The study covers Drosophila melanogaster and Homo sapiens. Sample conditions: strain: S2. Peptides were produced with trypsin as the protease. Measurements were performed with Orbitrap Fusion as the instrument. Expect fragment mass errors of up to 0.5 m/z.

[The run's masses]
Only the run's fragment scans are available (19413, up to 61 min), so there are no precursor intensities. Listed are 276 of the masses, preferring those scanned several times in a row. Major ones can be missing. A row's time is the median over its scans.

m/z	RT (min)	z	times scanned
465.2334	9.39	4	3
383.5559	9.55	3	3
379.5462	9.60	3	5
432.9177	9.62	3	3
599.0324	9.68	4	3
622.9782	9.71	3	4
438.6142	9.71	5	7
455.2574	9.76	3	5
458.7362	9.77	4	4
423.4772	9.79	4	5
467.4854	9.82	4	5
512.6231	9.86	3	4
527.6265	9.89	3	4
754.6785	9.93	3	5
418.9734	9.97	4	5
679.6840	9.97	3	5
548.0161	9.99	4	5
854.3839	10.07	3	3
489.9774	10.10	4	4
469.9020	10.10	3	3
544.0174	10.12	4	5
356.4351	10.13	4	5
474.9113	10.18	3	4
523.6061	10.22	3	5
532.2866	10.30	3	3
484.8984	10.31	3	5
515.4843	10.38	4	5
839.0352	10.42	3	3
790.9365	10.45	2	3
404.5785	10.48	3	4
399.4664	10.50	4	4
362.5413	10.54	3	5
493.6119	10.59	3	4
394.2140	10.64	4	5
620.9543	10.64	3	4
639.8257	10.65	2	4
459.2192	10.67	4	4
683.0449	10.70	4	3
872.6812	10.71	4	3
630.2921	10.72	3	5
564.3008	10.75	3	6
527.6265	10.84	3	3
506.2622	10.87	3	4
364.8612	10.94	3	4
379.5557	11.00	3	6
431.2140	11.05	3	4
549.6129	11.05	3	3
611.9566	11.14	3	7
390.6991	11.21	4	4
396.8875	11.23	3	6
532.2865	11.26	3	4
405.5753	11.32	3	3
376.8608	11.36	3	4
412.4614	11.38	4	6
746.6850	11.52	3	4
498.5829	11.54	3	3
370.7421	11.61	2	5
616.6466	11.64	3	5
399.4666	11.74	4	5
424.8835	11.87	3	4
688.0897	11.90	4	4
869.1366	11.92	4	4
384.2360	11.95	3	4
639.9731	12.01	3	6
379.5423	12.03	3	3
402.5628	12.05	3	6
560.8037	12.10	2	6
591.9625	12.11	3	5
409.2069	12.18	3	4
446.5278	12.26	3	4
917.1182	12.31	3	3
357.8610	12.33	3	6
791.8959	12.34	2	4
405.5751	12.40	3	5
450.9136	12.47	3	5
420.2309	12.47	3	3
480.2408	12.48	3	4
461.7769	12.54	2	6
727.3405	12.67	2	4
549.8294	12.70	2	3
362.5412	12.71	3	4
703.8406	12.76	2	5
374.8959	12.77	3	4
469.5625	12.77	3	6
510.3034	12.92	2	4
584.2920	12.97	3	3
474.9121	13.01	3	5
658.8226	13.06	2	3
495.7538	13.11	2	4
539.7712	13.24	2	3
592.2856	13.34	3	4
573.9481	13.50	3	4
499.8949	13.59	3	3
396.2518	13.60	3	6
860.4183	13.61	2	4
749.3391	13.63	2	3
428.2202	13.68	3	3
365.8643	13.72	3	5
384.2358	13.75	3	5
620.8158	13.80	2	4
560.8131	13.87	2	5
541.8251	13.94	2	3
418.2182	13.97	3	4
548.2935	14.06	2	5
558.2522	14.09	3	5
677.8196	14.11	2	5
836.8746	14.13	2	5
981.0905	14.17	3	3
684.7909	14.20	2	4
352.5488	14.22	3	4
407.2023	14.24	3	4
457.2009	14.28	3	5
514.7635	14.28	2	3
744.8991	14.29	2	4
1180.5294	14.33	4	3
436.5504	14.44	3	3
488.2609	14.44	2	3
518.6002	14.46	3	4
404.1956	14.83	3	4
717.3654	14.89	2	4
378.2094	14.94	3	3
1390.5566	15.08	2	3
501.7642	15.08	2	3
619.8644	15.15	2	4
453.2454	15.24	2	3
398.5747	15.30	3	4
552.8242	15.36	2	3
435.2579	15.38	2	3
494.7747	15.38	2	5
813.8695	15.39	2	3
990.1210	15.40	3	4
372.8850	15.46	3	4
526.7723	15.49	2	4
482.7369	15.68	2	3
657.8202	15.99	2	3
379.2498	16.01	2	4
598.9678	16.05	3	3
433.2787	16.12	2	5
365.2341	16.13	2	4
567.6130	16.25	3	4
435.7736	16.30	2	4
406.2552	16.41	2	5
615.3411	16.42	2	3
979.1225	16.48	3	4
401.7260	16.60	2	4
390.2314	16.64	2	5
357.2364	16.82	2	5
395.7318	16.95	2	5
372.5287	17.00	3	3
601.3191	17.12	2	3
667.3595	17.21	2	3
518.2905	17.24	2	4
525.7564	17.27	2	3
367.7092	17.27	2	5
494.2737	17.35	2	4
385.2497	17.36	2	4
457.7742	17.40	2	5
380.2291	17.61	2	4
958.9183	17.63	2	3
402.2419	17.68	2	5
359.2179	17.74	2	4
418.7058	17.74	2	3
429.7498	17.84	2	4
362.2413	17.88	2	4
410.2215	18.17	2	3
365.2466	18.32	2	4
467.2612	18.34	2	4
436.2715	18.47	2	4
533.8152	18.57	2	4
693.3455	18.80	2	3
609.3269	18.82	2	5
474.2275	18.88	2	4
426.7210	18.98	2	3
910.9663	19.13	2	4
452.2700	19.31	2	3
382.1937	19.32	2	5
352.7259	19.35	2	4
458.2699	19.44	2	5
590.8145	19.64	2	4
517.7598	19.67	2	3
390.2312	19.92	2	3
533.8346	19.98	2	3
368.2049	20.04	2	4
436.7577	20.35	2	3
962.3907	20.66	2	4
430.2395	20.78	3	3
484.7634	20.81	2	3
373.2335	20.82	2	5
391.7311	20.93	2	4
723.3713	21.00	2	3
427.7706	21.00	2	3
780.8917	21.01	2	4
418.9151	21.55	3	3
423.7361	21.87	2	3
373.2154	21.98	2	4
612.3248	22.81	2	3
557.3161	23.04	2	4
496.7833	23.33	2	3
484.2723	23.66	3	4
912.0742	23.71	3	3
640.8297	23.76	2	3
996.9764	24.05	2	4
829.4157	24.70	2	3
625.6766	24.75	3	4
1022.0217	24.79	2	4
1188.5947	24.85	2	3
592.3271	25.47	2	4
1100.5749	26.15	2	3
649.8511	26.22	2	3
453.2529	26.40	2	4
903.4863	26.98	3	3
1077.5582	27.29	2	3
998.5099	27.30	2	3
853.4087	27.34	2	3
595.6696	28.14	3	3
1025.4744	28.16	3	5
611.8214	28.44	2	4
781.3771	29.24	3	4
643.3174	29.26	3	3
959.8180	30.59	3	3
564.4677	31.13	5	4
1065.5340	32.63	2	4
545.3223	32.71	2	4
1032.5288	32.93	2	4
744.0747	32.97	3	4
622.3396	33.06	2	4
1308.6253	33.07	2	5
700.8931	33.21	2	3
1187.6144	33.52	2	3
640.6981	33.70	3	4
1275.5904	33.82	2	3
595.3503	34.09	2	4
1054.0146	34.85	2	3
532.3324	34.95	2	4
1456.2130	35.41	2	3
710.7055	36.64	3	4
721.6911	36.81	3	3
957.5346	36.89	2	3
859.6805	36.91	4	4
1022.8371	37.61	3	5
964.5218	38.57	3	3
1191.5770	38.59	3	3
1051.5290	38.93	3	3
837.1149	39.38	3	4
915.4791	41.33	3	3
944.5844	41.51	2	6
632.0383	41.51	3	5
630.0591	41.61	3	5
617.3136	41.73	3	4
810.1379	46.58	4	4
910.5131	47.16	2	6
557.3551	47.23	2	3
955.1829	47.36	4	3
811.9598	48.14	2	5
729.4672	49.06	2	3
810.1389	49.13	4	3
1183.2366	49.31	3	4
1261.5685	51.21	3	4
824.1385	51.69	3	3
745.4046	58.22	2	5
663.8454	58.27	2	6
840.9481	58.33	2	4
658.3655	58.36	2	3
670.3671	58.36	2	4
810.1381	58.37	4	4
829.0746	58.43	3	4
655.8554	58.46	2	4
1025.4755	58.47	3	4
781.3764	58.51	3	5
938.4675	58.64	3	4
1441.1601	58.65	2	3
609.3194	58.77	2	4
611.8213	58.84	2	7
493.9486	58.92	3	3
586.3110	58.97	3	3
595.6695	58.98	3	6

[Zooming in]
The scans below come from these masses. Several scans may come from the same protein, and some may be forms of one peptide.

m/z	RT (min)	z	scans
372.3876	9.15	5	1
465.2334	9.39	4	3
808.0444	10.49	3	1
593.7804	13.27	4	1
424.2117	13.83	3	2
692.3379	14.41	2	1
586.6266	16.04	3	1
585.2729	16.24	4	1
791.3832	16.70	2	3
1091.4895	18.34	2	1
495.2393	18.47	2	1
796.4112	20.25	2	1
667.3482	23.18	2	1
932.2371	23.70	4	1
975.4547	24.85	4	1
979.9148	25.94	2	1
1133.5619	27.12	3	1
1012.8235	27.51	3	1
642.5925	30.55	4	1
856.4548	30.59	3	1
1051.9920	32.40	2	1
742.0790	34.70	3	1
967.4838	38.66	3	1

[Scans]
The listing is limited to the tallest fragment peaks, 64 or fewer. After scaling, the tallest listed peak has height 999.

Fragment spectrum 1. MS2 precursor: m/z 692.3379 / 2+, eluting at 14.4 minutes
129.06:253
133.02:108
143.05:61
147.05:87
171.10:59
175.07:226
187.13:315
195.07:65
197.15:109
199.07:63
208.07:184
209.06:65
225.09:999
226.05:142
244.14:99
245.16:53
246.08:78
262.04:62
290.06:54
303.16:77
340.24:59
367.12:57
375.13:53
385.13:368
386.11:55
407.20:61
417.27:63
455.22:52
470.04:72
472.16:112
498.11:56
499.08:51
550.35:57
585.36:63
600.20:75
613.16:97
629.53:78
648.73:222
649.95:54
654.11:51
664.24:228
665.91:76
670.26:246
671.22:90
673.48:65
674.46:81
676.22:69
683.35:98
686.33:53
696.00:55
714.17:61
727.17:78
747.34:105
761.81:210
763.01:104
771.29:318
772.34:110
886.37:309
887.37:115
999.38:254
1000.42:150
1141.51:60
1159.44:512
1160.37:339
Peaks accounted for: 175.07 is y(1), 197.15 is a(2), 225.09 is b(2), 367.12 is b(3)-H2O, 385.13 is b(3), 417.27 is y(3), 470.04 is a(4), 498.11 is b(4), 613.16 is b(5), 648.73 is y(11)(2+), 670.26 is y(6), 671.22 is y(6) iso1, 683.35 is parent-H2O(2+), 714.17 is b(6), 771.29 is y(7), 772.34 is y(7) iso1, 886.37 is y(8), 887.37 is y(8) iso1, 999.38 is y(9), 1000.42 is y(9) iso1, 1141.51 is y(10)-H2O, 1159.44 is y(10), 1160.37 is y(10) iso1
Ranked matches: {"SHC(+57.02)IDTPGVIER": "very strong"}
From: Paired amphipathic helix protein Sin3a (Sin3A, A0A0B4K765)

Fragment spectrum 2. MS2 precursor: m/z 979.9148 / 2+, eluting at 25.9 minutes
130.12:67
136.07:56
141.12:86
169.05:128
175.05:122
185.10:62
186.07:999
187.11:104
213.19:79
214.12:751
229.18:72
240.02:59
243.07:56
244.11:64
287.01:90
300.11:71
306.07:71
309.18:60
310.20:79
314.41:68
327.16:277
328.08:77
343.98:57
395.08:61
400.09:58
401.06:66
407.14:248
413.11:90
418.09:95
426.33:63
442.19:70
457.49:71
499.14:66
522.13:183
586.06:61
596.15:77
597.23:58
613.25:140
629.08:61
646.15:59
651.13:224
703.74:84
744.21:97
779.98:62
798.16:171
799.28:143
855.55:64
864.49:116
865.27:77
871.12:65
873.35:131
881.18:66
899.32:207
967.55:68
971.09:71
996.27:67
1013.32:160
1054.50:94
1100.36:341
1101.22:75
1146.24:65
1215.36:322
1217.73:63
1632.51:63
Peaks accounted for: 175.05 is y(1), 186.07 is a(2), 214.12 is b(2), 306.07 is y(2), 309.18 is b(3)-H2O, 310.20 is b(3)-NH3, 327.16 is b(3), 407.14 is y(3), 442.19 is b(4), 499.14 is b(5), 522.13 is y(4), 596.15 is b(6)-NH3, 613.25 is b(6), 651.13 is y(5), 744.21 is b(7), 798.16 is y(6), 864.49 is y(15)-H2O(2+), 873.35 is y(15)(2+), 899.32 is y(7), 996.27 is y(8)-NH3, 1013.32 is y(8), 1100.36 is y(9), 1101.22 is y(9) iso1, 1215.36 is y(10), 1632.51 is y(14)
Ranked matches: {"NVLDGNMDSNTFEDTMR": "very strong"}
From: Paired amphipathic helix protein Sin3a (Sin3A, A0A0B4K765)

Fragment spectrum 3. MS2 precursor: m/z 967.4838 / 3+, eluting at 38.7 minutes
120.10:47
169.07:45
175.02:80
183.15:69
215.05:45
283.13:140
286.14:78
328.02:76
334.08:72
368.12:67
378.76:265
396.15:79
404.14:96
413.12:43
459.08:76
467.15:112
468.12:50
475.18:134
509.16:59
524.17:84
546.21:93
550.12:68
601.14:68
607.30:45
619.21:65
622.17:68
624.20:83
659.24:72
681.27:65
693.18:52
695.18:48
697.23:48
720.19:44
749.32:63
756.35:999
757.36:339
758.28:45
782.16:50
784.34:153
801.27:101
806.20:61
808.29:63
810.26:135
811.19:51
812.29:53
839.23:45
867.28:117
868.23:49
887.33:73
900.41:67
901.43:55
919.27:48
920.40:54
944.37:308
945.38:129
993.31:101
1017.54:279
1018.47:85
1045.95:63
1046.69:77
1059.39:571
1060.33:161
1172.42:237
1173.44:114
Peaks accounted for: 120.10 is imm. F, 175.02 is y(1), 286.14 is y(2)-NH3, 334.08 is b(2), 378.76 is y(7)(2+), 404.14 is y(3), 475.18 is y(4), 546.21 is y(5), 550.12 is b(4), 659.24 is y(6), 697.23 is b(5), 756.35 is y(7), 757.36 is y(7) iso1, 784.34 is y(16)(2+), 808.29 is b(16)(2+), 810.26 is b(6), 811.19 is b(6) iso1, 867.28 is b(7), 868.23 is b(7) iso1, 887.33 is y(8), 920.40 is y(19)(2+), 944.37 is y(9), 945.38 is y(9) iso1, 1017.54 is y(21)(2+), 1045.95 is y(22)(2+), 1059.39 is y(10), 1060.33 is y(10) iso1, 1172.42 is y(11), 1173.44 is y(11) iso1
Ranked matches: {"WFTDFLGPPSGQPAGGLIDGMPLAATQR": "very strong"}
From: Paired amphipathic helix protein Sin3a (Sin3A, A0A0B4K765)

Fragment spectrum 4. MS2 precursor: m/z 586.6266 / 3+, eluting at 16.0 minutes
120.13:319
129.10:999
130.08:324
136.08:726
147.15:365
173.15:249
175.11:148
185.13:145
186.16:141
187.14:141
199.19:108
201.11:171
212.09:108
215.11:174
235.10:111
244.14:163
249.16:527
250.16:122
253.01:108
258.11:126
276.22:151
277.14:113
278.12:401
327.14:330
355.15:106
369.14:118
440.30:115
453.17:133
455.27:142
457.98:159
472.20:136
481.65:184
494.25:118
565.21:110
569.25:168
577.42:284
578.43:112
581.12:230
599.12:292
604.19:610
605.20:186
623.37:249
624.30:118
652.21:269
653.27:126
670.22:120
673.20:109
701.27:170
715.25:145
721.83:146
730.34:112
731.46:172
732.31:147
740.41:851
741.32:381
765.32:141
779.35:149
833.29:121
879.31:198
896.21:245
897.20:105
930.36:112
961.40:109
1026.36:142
Peaks accounted for: 120.13 is imm. F, 129.10 is y(1)-H2O, 147.15 is y(1), 201.11 is b(2), 278.12 is y(2), 327.14 is b(6)(2+), 440.30 is y(7)(2+) or b(8)(2+), 453.17 is b(4), 581.12 is b(5), 604.19 is y(5), 605.20 is y(5) iso1, 652.21 is b(6), 715.25 is y(6)-NH3, 721.83 is y(12)(2+), 732.31 is y(6), 765.32 is b(7), 779.35 is y(13)(2+), 879.31 is b(8) or y(7), 1026.36 is b(9)
Ranked matches: {"SLDHQAINFKPNDMK": "very strong"}
From: Paired amphipathic helix protein Sin3a (Sin3A, A0A0B4K765)

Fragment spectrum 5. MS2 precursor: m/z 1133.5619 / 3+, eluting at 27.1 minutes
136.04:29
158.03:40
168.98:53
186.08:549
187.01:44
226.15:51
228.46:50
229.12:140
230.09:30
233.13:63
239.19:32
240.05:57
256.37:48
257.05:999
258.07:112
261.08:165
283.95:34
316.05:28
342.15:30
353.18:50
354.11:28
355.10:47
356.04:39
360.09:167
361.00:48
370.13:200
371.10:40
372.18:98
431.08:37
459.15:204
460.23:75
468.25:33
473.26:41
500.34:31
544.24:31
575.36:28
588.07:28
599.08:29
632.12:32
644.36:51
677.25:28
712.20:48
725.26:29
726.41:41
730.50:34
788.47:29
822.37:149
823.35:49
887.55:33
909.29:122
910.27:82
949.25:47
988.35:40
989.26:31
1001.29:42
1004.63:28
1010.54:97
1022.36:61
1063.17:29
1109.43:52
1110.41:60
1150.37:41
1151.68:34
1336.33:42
Peaks accounted for: 136.04 is imm. Y, 158.03 is a(2), 168.98 is b(2)-NH3, 186.08 is b(2), 229.12 is a(3), 240.05 is b(3)-NH3, 257.05 is b(3), 342.15 is a(4), 353.18 is b(4)-NH3, 355.10 is y(3)-NH3, 370.13 is b(4), 371.10 is b(4) iso1, 372.18 is y(3), 459.15 is y(4), 460.23 is y(4) iso1, 725.26 is y(6), 822.37 is y(7), 823.35 is y(7) iso1, 909.29 is y(8), 910.27 is y(8) iso1, 1010.54 is y(28)(3+), 1022.36 is y(9), 1109.43 is y(10)
Ranked matches: {"NAALPYVVSSNSDSIDTVITNQSISPHESPQK": "strong"}
From: LD07457p (Ankrd11, Q8T0E7)

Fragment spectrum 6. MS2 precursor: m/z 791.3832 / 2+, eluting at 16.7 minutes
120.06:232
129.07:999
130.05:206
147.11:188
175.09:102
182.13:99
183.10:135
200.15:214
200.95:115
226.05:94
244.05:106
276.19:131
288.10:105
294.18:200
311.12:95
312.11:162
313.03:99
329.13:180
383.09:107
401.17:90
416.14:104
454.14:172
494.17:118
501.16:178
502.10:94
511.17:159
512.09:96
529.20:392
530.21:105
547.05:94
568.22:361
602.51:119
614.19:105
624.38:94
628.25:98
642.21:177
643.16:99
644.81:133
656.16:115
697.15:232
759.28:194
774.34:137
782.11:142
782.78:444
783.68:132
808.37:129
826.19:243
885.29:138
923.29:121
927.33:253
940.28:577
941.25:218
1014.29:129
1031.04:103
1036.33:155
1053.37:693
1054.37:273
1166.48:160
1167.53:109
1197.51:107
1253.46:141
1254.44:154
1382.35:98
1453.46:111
Peaks accounted for: 120.06 is imm. F, 129.07 is y(1)-H2O, 147.11 is y(1), 182.13 is b(2)-H2O, 183.10 is b(2)-NH3, 200.15 is b(2), 294.18 is y(2), 311.12 is b(3)-H2O, 312.11 is b(3)-NH3, 329.13 is b(3), 416.14 is b(4), 454.14 is y(3), 501.16 is a(5), 511.17 is b(5)-H2O, 529.20 is b(5), 530.21 is b(5) iso1, 568.22 is y(4), 624.38 is b(6)-H2O, 642.21 is b(6), 643.16 is b(6) iso1, 697.15 is y(5), 782.78 is parent-H2O(2+), 826.19 is y(6), 885.29 is b(8), 923.29 is y(7)-NH3, 940.28 is y(7), 941.25 is y(7) iso1, 1036.33 is y(8)-NH3, 1053.37 is y(8), 1054.37 is y(8) iso1, 1166.48 is y(9), 1167.53 is y(9) iso1, 1253.46 is y(10), 1453.46 is y(12)
Ranked matches: {"KAESILNEENC(+57.02)FK": "very strong"}
From: Paired amphipathic helix protein Sin3a (Sin3A, A0A0B4K765)

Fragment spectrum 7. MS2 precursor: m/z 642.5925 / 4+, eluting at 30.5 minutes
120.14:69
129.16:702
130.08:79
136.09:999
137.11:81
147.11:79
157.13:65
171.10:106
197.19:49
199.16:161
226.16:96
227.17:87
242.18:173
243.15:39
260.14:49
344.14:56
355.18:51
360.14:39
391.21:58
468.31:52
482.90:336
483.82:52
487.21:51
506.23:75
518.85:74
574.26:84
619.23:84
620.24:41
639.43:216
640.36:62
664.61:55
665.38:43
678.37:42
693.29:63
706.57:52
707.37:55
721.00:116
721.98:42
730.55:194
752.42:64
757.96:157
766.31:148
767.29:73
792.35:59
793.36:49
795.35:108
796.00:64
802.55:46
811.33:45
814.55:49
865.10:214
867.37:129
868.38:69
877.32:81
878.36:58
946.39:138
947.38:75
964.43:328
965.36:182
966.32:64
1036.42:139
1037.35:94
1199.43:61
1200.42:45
Peaks accounted for: 120.14 is imm. F, 129.16 is y(1)-H2O, 136.09 is imm. Y, 147.11 is y(1), 242.18 is b(2), 260.14 is y(2), 391.21 is y(3), 482.90 is y(8)(2+), 506.23 is y(4), 619.23 is y(5), 620.24 is y(5) iso1, 639.43 is b(11)(2+), 693.29 is b(6), 721.00 is b(12)(2+), 766.31 is y(6), 767.29 is y(6) iso1, 802.55 is b(13)(2+), 867.37 is y(7), 868.38 is y(7) iso1, 946.39 is y(8)-H2O, 964.43 is y(8), 965.36 is y(8) iso1
Ranked matches: {"LKPKPEIQVEDYYPTFLDMLK": "very strong"}
From: Paired amphipathic helix protein Sin3a (Sin3A, A0A0B4K765)

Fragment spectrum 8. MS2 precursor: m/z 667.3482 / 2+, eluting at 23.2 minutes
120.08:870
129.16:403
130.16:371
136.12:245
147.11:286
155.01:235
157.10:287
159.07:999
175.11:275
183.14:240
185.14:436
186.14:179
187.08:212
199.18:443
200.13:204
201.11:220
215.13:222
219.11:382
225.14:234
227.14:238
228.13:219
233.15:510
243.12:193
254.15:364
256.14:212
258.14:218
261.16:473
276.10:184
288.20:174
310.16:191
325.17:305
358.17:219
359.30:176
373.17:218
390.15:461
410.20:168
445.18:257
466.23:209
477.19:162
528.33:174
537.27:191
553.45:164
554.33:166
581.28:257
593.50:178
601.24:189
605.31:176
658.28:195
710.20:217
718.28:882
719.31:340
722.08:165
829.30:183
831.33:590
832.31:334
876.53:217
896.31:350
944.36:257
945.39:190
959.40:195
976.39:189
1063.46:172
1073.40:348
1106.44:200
Peaks accounted for: 136.12 is imm. Y, 157.10 is y(1)-H2O, 175.11 is y(1), 233.15 is a(2), 243.12 is b(2)-H2O, 261.16 is b(2), 390.15 is b(3), 466.23 is y(3), 537.27 is y(8)(2+), 581.28 is y(4), 658.28 is parent-H2O(2+), 718.28 is y(5), 719.31 is y(5) iso1, 831.33 is y(6), 832.31 is y(6) iso1, 944.36 is y(7), 945.39 is y(7) iso1, 1073.40 is y(8)
Ranked matches: {"FLEILHDYQR": "very strong"}
From: Paired amphipathic helix protein Sin3a (Sin3A, A0A0B4K765)

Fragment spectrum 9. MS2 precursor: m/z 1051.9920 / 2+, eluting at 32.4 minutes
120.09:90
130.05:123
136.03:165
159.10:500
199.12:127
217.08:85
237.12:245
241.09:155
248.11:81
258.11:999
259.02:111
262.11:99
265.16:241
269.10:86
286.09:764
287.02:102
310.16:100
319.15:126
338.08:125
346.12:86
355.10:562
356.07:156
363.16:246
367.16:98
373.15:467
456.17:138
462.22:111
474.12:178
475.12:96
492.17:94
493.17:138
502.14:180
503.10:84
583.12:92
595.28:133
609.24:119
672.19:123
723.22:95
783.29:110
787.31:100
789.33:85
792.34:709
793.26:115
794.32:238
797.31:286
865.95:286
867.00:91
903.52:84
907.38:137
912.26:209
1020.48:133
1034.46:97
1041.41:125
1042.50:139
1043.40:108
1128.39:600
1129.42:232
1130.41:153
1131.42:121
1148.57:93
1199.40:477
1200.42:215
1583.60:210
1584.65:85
Peaks accounted for: 120.09 is imm. F, 258.11 is a(2), 262.11 is y(2), 286.09 is b(2), 346.12 is y(3)-NH3, 355.10 is b(3)-H2O, 356.07 is b(3)-H2O iso1, 363.16 is y(3), 373.15 is b(3), 462.22 is y(4), 492.17 is a(4), 502.14 is b(4)-H2O, 609.24 is y(5), 792.34 is y(14)(2+), 797.31 is y(7), 865.95 is y(15)(2+), 912.26 is y(8), 1041.41 is y(9), 1128.39 is y(10), 1129.42 is y(10) iso1, 1199.40 is y(11), 1200.42 is y(11) iso1, 1583.60 is y(14), 1584.65 is y(14) iso1
Ranked matches: {"WVSFPTWASEDSTFVTSR": "very strong"}
From: Paired amphipathic helix protein Sin3a (Sin3A, A0A0B4K765)

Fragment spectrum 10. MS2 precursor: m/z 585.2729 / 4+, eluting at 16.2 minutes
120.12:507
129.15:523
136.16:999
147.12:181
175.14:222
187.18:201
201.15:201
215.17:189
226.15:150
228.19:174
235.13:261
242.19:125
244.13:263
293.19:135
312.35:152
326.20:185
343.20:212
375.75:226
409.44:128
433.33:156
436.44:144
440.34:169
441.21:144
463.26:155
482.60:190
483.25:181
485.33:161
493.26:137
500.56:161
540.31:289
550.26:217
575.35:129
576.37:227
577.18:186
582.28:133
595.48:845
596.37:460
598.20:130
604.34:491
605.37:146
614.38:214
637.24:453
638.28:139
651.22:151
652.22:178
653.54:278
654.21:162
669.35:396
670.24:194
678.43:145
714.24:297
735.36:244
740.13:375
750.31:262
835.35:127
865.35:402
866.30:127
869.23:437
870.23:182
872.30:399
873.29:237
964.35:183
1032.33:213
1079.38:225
Peaks accounted for: 136.16 is imm. Y, 175.14 is y(1), 375.75 is y(6)(2+), 433.33 is y(7)(2+), 436.44 is y(11)(3+), 463.26 is y(3), 540.31 is y(9)(2+), 550.26 is y(4), 598.20 is b(6), 604.34 is y(10)(2+), 637.24 is y(5), 638.28 is y(5) iso1, 651.22 is b(7)-H2O, 652.22 is b(7)-NH3, 654.21 is y(11)(2+), 669.35 is b(7), 670.24 is b(7) iso1, 735.36 is y(12)(2+), 740.13 is b(8), 750.31 is y(6), 835.35 is y(14)(2+), 865.35 is y(7), 866.30 is y(7) iso1, 869.23 is b(9), 870.23 is b(9) iso1, 964.35 is y(8), 1032.33 is b(10), 1079.38 is y(9)
Ranked matches: {"GTSHQSAAEYVQDVDLSSC(+57.02)KR": "very strong"}
From: Paired amphipathic helix protein Sin3a (Sin3A, A0A0B4K765)

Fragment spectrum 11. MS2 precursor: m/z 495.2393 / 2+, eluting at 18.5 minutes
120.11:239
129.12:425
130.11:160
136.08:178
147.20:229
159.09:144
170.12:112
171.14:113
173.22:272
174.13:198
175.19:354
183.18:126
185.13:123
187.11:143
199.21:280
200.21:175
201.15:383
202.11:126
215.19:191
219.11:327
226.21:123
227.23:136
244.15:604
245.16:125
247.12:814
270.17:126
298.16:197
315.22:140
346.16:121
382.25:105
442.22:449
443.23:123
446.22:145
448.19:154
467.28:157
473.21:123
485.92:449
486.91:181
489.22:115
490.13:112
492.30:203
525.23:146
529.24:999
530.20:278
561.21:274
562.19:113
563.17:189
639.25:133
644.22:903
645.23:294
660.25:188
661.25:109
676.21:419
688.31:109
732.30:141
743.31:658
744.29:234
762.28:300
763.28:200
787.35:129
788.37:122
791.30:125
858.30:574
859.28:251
Peaks accounted for: 175.19 is y(1), 219.11 is a(2), 247.12 is b(2), 346.16 is b(3), 442.22 is y(4), 443.23 is y(4) iso1, 485.92 is parent-H2O(2+), 529.24 is y(5), 530.20 is y(5) iso1, 644.22 is y(6), 743.31 is y(7), 744.29 is y(7) iso1, 858.30 is y(8), 859.28 is y(8) iso1
Ranked matches: {"MDVDSPLGR": "very strong"}
From: Paired amphipathic helix protein Sin3a (Sin3A, A0A0B4K765)

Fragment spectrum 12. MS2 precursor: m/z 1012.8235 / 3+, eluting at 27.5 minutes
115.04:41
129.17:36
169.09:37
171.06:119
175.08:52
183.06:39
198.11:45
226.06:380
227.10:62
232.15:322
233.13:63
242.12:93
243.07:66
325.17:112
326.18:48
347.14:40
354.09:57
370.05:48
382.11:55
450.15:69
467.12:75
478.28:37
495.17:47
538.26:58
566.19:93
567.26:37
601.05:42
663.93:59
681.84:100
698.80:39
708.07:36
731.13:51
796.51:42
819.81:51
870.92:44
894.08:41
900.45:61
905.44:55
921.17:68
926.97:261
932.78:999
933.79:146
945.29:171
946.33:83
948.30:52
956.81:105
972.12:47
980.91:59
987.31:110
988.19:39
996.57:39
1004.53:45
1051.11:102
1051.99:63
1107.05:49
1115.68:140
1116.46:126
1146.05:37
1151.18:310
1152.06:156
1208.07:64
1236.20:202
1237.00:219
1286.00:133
Peaks accounted for: 171.06 is b(2), 175.08 is y(1), 232.15 is y(2), 242.12 is b(3), 347.14 is y(3), 450.15 is b(5)-NH3, 467.12 is b(5), 566.19 is b(6), 567.26 is b(6) iso1, 681.84 is y(12)(2+), 796.51 is y(14)(2+), 905.44 is y(16)(2+), 932.78 is y(25)(3+), 945.29 is y(9)-NH3, 946.33 is y(9)-NH3 iso1, 987.31 is y(17)(2+), 1051.11 is y(18)(2+), 1115.68 is y(19)(2+), 1151.18 is y(20)(2+), 1236.20 is y(22)(2+), 1237.00 is b(23)-NH3(2+) or b(23)-H2O(2+), 1286.00 is y(23)(2+)
Ranked matches: {"LGAPQVGLAEQYAFNDRDEISTNISN(+0.98)GR": "strong"}
From: Paired amphipathic helix protein Sin3a (Sin3A, A0A0B4K765)

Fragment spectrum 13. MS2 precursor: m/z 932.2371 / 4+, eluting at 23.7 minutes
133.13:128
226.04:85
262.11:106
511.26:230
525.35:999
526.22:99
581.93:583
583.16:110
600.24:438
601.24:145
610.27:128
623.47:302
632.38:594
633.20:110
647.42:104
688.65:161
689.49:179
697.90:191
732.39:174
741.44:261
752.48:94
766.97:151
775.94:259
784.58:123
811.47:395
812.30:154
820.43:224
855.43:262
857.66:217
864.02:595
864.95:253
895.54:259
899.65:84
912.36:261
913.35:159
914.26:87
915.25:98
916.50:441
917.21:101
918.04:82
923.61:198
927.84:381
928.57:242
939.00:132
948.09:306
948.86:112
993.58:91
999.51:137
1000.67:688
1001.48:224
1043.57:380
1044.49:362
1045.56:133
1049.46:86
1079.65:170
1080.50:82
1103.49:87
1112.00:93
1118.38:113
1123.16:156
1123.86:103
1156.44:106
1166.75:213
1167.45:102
Peaks accounted for: 226.04 is a(2), 262.11 is y(2), 525.35 is b(11)(2+), 581.93 is b(12)(2+), 600.24 is y(5), 601.24 is y(5) iso1, 632.38 is b(13)(2+) or b(20)(3+), 647.42 is y(12)(2+), 697.90 is b(14)(2+), 741.44 is b(15)(2+), 752.48 is y(14)(2+), 820.43 is b(17)(2+), 857.66 is b(27)(3+), 864.02 is b(18)(2+), 912.36 is b(10) or b(19)(2+), 915.25 is y(8), 916.50 is y(18)(2+), 927.84 is parent-H2O(4+), 939.00 is y(28)(3+) or b(20)-H2O(2+), 948.09 is b(20)(2+), 1000.67 is y(20)(2+) or y(31)(3+), 1043.57 is y(10), 1049.46 is b(11), 1079.65 is y(22)(2+), 1112.00 is b(24)(2+), 1123.16 is y(23)(2+), 1156.44 is y(11), 1166.75 is y(24)(2+)
Ranked matches: {"RPTATLSGGAHITMSSASPAPSGSPLHLGATTLPQIDK": "very strong"}
From: Paired amphipathic helix protein Sin3a (Sin3A, A0A0B4K765)

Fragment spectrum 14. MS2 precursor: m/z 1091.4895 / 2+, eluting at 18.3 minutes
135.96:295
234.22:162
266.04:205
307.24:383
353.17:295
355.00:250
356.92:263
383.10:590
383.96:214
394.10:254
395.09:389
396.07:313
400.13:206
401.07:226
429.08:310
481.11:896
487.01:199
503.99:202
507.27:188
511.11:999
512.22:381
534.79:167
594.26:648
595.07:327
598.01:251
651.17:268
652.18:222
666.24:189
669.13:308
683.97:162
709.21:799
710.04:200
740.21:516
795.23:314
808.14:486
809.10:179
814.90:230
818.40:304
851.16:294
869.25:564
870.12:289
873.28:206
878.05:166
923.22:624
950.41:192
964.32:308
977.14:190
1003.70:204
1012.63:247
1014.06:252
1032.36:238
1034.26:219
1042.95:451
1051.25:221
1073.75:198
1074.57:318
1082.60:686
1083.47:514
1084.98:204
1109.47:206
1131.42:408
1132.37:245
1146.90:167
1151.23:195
Against scan 10, this peptide measures about 156.10 Da lighter. Recurring here: scan 10's b(6), b(7), b(8), b(9) and b(10). Moved by the same mass: scan 10's y(3) to 307.24 (y(2) here), y(4) to 394.10 (y(3) here), y(5) to 481.11 (y(4) here), y(6) to 594.26 (y(5) here), y(7) to 709.21 (y(6) here).
Peaks accounted for: 135.96 is imm. Y, 307.24 is y(2), 355.00 is a(4), 383.10 is b(4), 383.96 is b(4) iso1, 394.10 is y(3), 481.11 is y(4), 511.11 is b(5), 512.22 is b(5) iso1, 594.26 is y(5), 595.07 is y(5) iso1, 598.01 is b(6), 651.17 is b(7)-H2O, 669.13 is b(7), 709.21 is y(6), 710.04 is y(6) iso1, 740.21 is b(8), 808.14 is y(7), 809.10 is y(7) iso1, 869.25 is b(9), 870.12 is b(9) iso1, 923.22 is y(8), 1012.63 is y(18)(2+), 1032.36 is b(10), 1034.26 is y(9)-NH3, 1051.25 is y(9), 1082.60 is parent-H2O(2+), 1131.42 is b(11), 1132.37 is b(11) iso1
Ranked matches: {"GTSHQSAAEYVQDVDLSSC(+57.02)K": "very strong"}
From: Paired amphipathic helix protein Sin3a (Sin3A, A0A0B4K765)

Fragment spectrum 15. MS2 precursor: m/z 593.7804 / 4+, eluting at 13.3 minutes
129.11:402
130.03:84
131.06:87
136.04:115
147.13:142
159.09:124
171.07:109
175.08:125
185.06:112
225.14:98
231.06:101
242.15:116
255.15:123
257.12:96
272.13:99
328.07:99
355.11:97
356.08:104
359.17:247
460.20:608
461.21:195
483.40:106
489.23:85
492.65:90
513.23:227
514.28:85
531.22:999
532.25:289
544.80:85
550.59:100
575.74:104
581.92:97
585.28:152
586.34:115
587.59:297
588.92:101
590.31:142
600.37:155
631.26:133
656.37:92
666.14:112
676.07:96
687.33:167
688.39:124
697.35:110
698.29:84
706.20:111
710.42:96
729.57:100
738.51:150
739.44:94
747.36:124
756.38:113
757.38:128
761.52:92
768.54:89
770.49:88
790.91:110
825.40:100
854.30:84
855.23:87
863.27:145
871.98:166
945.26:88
Peaks accounted for: 175.08 is y(1), 231.06 is b(2), 272.13 is y(2), 328.07 is b(3), 359.17 is y(3), 460.20 is y(4), 461.21 is y(4) iso1, 513.23 is y(5)-H2O, 514.28 is y(5)-H2O iso1, 531.22 is y(5), 532.25 is y(5) iso1, 687.33 is y(7), 756.38 is b(15)(2+) or y(8)-H2O, 757.38 is y(8)-NH3, 871.98 is b(18)(2+)
Ranked matches: {"DDPLSSHKEEGAGSTSSGVATSPR": "very strong"}
From: Paired amphipathic helix protein Sin3a (Sin3A, A0A0B4K765)

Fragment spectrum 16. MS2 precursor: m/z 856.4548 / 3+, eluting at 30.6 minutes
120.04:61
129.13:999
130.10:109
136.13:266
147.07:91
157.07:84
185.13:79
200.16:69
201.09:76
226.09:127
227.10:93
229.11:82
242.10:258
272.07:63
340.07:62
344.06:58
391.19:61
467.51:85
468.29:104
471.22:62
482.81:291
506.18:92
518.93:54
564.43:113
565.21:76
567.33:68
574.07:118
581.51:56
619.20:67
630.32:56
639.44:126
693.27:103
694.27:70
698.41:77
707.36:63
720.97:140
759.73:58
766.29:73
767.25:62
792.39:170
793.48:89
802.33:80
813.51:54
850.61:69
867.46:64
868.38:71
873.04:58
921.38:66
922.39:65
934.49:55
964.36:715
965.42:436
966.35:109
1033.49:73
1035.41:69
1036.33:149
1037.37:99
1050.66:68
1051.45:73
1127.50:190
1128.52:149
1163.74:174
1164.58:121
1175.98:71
The same neutral mass as scan 7, at another charge and at about the same time. Shared peaks include that scan's y(1), y(3), y(4), y(5), y(6), y(7), y(8) and y(8)(2+).
Peaks accounted for: 120.04 is imm. F, 129.13 is y(1)-H2O, 136.13 is imm. Y, 147.07 is y(1), 242.10 is b(2), 391.19 is y(3), 468.29 is b(8)(2+), 482.81 is y(8)(2+), 506.18 is y(4), 564.43 is y(9)(2+) or b(5), 619.20 is y(5), 630.32 is b(11)-H2O(2+), 639.44 is b(11)(2+), 693.27 is b(6), 720.97 is b(12)(2+), 766.29 is y(6), 802.33 is b(13)(2+), 867.46 is y(7), 934.49 is b(8), 964.36 is y(8), 965.42 is y(8) iso1, 1033.49 is b(9), 1051.45 is y(17)(2+), 1127.50 is y(9), 1128.52 is y(9) iso1, 1163.74 is y(19)(2+)
Ranked matches: {"LKPKPEIQVEDYYPTFLDMLK": "very strong"}
From: Paired amphipathic helix protein Sin3a (Sin3A, A0A0B4K765)

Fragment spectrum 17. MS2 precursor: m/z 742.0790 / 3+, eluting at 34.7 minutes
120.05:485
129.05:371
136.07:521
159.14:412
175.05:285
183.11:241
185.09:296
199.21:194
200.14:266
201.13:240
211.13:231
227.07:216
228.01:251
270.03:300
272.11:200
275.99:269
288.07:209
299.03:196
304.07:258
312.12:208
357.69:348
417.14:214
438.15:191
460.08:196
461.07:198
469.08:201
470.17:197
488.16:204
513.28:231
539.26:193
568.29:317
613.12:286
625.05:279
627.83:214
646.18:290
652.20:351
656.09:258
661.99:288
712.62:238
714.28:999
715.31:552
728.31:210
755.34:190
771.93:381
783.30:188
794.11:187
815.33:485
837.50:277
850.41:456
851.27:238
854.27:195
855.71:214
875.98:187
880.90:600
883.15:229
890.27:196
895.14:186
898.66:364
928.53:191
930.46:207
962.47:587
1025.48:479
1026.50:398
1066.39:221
Peaks accounted for: 129.05 is a(2), 175.05 is y(1), 270.03 is b(3), 288.07 is y(2), 357.69 is y(6)(2+), 438.15 is b(5)-NH3, 488.16 is y(4), 513.28 is y(9)(2+), 568.29 is b(6), 714.28 is y(6), 715.31 is y(6) iso1, 815.33 is y(7), 928.53 is y(8), 1025.48 is y(9), 1026.50 is y(9) iso1
Ranked matches: {"GVLANLISESQSPLTPESIIR": "very strong"}
From: Gamma-tubulin complex component (Q5BIB1)

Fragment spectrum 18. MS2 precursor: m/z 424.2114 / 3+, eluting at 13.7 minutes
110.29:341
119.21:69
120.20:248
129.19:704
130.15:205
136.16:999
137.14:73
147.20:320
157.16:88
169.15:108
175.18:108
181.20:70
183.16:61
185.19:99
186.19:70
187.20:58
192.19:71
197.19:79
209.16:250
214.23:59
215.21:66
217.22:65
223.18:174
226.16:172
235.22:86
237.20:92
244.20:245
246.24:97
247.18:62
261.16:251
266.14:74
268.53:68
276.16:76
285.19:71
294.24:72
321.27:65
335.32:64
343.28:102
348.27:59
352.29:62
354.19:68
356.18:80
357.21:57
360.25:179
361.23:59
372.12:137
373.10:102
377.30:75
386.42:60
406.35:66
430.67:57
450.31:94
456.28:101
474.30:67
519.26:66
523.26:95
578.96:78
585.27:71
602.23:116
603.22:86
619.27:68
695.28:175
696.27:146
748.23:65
Peaks accounted for: 110.29 is imm. H, 120.20 is imm. F, 129.19 is y(1)-H2O, 136.16 is imm. Y, 147.20 is y(1), 235.22 is b(2), 261.16 is y(2), 354.19 is b(3)-H2O, 360.25 is y(3), 361.23 is y(3) iso1, 372.12 is b(3), 450.31 is y(7)(2+), 456.28 is b(7)(2+), 519.26 is b(4), 523.26 is y(4)
Ranked matches: {"YAHFQTYVNK": "very strong"}
From: Paired amphipathic helix protein Sin3a (Sin3A, A0A0B4K765)

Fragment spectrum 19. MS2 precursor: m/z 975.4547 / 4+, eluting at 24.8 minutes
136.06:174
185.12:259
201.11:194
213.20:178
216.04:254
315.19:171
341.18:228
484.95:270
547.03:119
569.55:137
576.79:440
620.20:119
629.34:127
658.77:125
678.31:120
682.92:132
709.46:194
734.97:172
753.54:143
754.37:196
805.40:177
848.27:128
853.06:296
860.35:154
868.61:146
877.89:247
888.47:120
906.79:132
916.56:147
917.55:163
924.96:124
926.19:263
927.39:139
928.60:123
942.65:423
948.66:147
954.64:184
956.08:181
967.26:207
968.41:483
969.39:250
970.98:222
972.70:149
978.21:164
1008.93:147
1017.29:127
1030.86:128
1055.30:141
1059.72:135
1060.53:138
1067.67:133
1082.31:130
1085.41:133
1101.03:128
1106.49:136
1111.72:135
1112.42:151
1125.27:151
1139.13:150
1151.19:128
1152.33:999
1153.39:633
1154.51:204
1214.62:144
Peaks accounted for: 136.06 is imm. Y, 201.11 is b(2), 216.04 is y(2)-H2O, 576.79 is y(12)(2+), 954.64 is y(19)(2+), 968.41 is y(10), 969.39 is y(10) iso1, 1055.30 is y(11), 1060.53 is b(19)(2+), 1085.41 is y(21)(2+), 1112.42 is y(32)(3+), 1125.27 is b(20)(2+), 1152.33 is y(12), 1153.39 is y(12) iso1
Ranked matches: {"LSYSNMTSSPIPQ(+0.98)GHQFDQEAITNVPSPSTSSTSSSK": "very weak", "LSYSNMTSSPIPQGHQFDQEAITN(+0.98)VPSPSTSSTSSSK": "very weak", "LSYSNMTSSPIPQGHQ(+0.98)FDQEAITNVPSPSTSSTSSSK": "very weak", "LSYSN(+0.98)MTSSPIPQGHQFDQEAITNVPSPSTSSTSSSK": "very weak"}
From: LD07457p (Ankrd11, Q8T0E7), if the peptide is right

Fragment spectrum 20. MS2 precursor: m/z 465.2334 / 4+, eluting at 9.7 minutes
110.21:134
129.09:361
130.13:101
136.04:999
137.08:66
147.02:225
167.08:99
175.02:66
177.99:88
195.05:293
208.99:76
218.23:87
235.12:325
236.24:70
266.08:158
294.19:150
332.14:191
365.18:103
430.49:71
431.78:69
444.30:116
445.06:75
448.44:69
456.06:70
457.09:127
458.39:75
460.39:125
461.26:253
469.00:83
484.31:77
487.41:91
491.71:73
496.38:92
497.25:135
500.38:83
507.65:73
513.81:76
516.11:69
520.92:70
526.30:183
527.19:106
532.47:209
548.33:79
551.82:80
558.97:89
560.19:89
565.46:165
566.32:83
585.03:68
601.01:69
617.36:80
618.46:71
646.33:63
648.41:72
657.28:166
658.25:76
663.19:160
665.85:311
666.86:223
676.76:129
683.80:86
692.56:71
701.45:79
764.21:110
Peaks accounted for: 129.09 is y(1)-H2O, 136.04 is imm. Y, 147.02 is y(1), 235.12 is a(2) or y(4)(2+), 332.14 is y(3), 457.09 is b(4), 496.38 is y(9)(2+), 526.30 is y(5), 617.36 is y(11)(2+), 663.19 is y(6), 665.85 is y(12)(2+), 701.45 is y(13)(2+), 764.21 is y(7)
Ranked matches: {"YVGHAPNQNLTHGHNAK": "very strong"}
From: Paired amphipathic helix protein Sin3a (Sin3A, A0A0B4K765)

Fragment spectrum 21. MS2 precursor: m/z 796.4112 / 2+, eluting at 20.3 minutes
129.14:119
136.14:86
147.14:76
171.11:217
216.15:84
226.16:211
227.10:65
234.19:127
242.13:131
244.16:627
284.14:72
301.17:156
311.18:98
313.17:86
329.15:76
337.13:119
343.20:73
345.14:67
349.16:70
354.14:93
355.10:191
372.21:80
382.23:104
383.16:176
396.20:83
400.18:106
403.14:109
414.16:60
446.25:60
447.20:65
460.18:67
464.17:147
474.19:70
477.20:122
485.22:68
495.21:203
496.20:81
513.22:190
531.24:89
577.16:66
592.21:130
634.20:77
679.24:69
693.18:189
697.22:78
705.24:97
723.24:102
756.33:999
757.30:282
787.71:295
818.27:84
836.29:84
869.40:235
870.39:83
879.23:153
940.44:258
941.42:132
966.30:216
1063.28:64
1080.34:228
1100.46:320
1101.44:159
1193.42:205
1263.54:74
Peaks accounted for: 136.14 is imm. Y, 147.14 is y(1), 171.11 is b(2), 226.16 is y(2)-H2O, 242.13 is b(3), 244.16 is y(2), 301.17 is a(4), 311.18 is b(4)-H2O, 329.15 is b(4), 343.20 is y(3), 464.17 is a(5), 474.19 is b(5)-H2O, 513.22 is y(5)-H2O, 531.24 is y(5), 634.20 is b(6)-H2O, 705.24 is b(7)-H2O, 723.24 is b(7), 756.33 is y(7), 757.30 is y(7) iso1, 818.27 is b(8)-H2O, 836.29 is b(8), 869.40 is y(8), 870.39 is y(8) iso1, 940.44 is y(9), 941.42 is y(9) iso1, 1100.46 is y(10), 1101.44 is y(10) iso1, 1263.54 is y(11)
Ranked matches: {"LGASYC(+57.02)ALPQSTVPK": "very strong"}
From: Paired amphipathic helix protein Sin3a (Sin3A, A0A0B4K765)

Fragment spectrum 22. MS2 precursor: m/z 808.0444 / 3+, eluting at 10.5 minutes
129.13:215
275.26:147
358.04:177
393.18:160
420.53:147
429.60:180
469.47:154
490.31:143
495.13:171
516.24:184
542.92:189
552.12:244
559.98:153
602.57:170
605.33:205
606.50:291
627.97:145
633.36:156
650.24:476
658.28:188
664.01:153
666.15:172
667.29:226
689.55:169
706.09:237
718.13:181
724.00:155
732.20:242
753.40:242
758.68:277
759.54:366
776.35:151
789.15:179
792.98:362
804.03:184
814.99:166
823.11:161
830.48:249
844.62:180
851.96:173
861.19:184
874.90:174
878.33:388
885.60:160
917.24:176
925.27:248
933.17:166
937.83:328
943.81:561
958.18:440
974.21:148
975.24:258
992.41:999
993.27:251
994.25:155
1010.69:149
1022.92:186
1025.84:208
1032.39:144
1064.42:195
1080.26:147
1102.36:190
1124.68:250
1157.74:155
Peaks accounted for: 516.24 is b(10)(2+), 552.12 is b(11)(2+), 605.33 is y(5), 650.24 is b(13)-H2O(2+), 753.40 is y(14)(2+), 804.03 is y(15)(2+), 878.33 is y(8), 917.24 is b(9), 992.41 is y(9), 993.27 is y(9) iso1, 1102.36 is b(11), 1124.68 is y(21)(2+) or b(22)(2+)
Ranked matches: {"SSTSTHTNTNANTINATTNTTNR": "strong"}

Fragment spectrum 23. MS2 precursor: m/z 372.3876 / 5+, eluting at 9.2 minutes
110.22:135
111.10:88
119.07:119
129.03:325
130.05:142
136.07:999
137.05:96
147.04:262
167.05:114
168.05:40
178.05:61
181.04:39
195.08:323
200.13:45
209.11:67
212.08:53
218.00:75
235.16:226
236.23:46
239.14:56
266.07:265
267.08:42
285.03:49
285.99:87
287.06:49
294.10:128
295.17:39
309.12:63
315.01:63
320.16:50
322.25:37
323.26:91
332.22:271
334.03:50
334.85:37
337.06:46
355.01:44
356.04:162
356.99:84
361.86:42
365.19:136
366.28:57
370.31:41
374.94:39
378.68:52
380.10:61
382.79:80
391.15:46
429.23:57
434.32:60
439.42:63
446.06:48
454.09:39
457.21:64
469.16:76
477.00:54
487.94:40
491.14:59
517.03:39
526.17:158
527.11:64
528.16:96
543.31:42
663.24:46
Same neutral mass as scan 20, at another charge. The peaks in common include that scan's b(4), y(1), y(5) and y(6).
Peaks accounted for: 129.03 is y(1)-H2O, 136.07 is imm. Y, 147.04 is y(1), 218.00 is y(2), 235.16 is y(4)(2+) or a(2), 320.16 is b(3), 332.22 is y(3) or y(6)(2+), 382.79 is y(7)(2+), 457.21 is b(4), 469.16 is y(4), 491.14 is b(9)(2+), 526.17 is y(5), 527.11 is y(5) iso1, 528.16 is b(5), 663.24 is y(6)
Ranked matches: {"YVGHAPNQNLTHGHNAK": "very strong"}
From: Paired amphipathic helix protein Sin3a (Sin3A, A0A0B4K765)

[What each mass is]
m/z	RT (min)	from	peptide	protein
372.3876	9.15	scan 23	YVGHAPNQNLTHGHNAK	Sin3A
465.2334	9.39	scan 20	YVGHAPNQNLTHGHNAK	Sin3A
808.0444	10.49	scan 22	SSTSTHTNTNANTINATTNTTNR	-
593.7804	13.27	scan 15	DDPLSSHKEEGAGSTSSGVATSPR	Sin3A
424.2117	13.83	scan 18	YAHFQTYVNK	Sin3A
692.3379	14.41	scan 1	SHC(+57.02)IDTPGVIER	Sin3A
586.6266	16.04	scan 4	SLDHQAINFKPNDMK	Sin3A
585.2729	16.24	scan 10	GTSHQSAAEYVQDVDLSSC(+57.02)KR	Sin3A
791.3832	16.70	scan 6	KAESILNEENC(+57.02)FK	Sin3A
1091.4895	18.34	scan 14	GTSHQSAAEYVQDVDLSSC(+57.02)K	Sin3A
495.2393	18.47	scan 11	MDVDSPLGR	Sin3A
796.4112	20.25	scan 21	LGASYC(+57.02)ALPQSTVPK	Sin3A
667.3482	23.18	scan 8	FLEILHDYQR	Sin3A
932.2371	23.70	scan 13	RPTATLSGGAHITMSSASPAPSGSPLHLGATTLPQIDK	Sin3A
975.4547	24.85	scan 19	LSYSNMTSSPIPQ(+0.98)GHQFDQEAITNVPSPSTSSTSSSK (only a guess)	Ankrd11, if the peptide is right
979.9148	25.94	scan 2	NVLDGNMDSNTFEDTMR	Sin3A
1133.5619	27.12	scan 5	NAALPYVVSSNSDSIDTVITNQSISPHESPQK	Ankrd11
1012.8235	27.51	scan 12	LGAPQVGLAEQYAFNDRDEISTNISN(+0.98)GR	Sin3A
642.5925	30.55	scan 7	LKPKPEIQVEDYYPTFLDMLK	Sin3A
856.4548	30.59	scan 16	LKPKPEIQVEDYYPTFLDMLK	Sin3A
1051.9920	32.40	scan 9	WVSFPTWASEDSTFVTSR	Sin3A
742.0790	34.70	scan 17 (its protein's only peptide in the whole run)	GVLANLISESQSPLTPESIIR	Gamma-tubulin complex component (Q5BIB1) (rests on one peptide)
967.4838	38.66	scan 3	WFTDFLGPPSGQPAGGLIDGMPLAATQR	Sin3A

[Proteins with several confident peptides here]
- Scans 1, 2, 3, 4, 6, 7, 8, 9, 10, 11, 12, 13, 14, 15, 16, 18, 20, 21 and 23: 17 peptides of Paired amphipathic helix protein Sin3a (Sin3A, A0A0B4K765). These scans cover residues 305-316, 593-602, 670-707, 813-829, 975-1002, 1015-1050, 1067-1084, 1215-1229, 1335-1343, 1435-1458, 1553-1590, 1659-1671, 1844-1871 and 1902-1911 of its 2066 residues.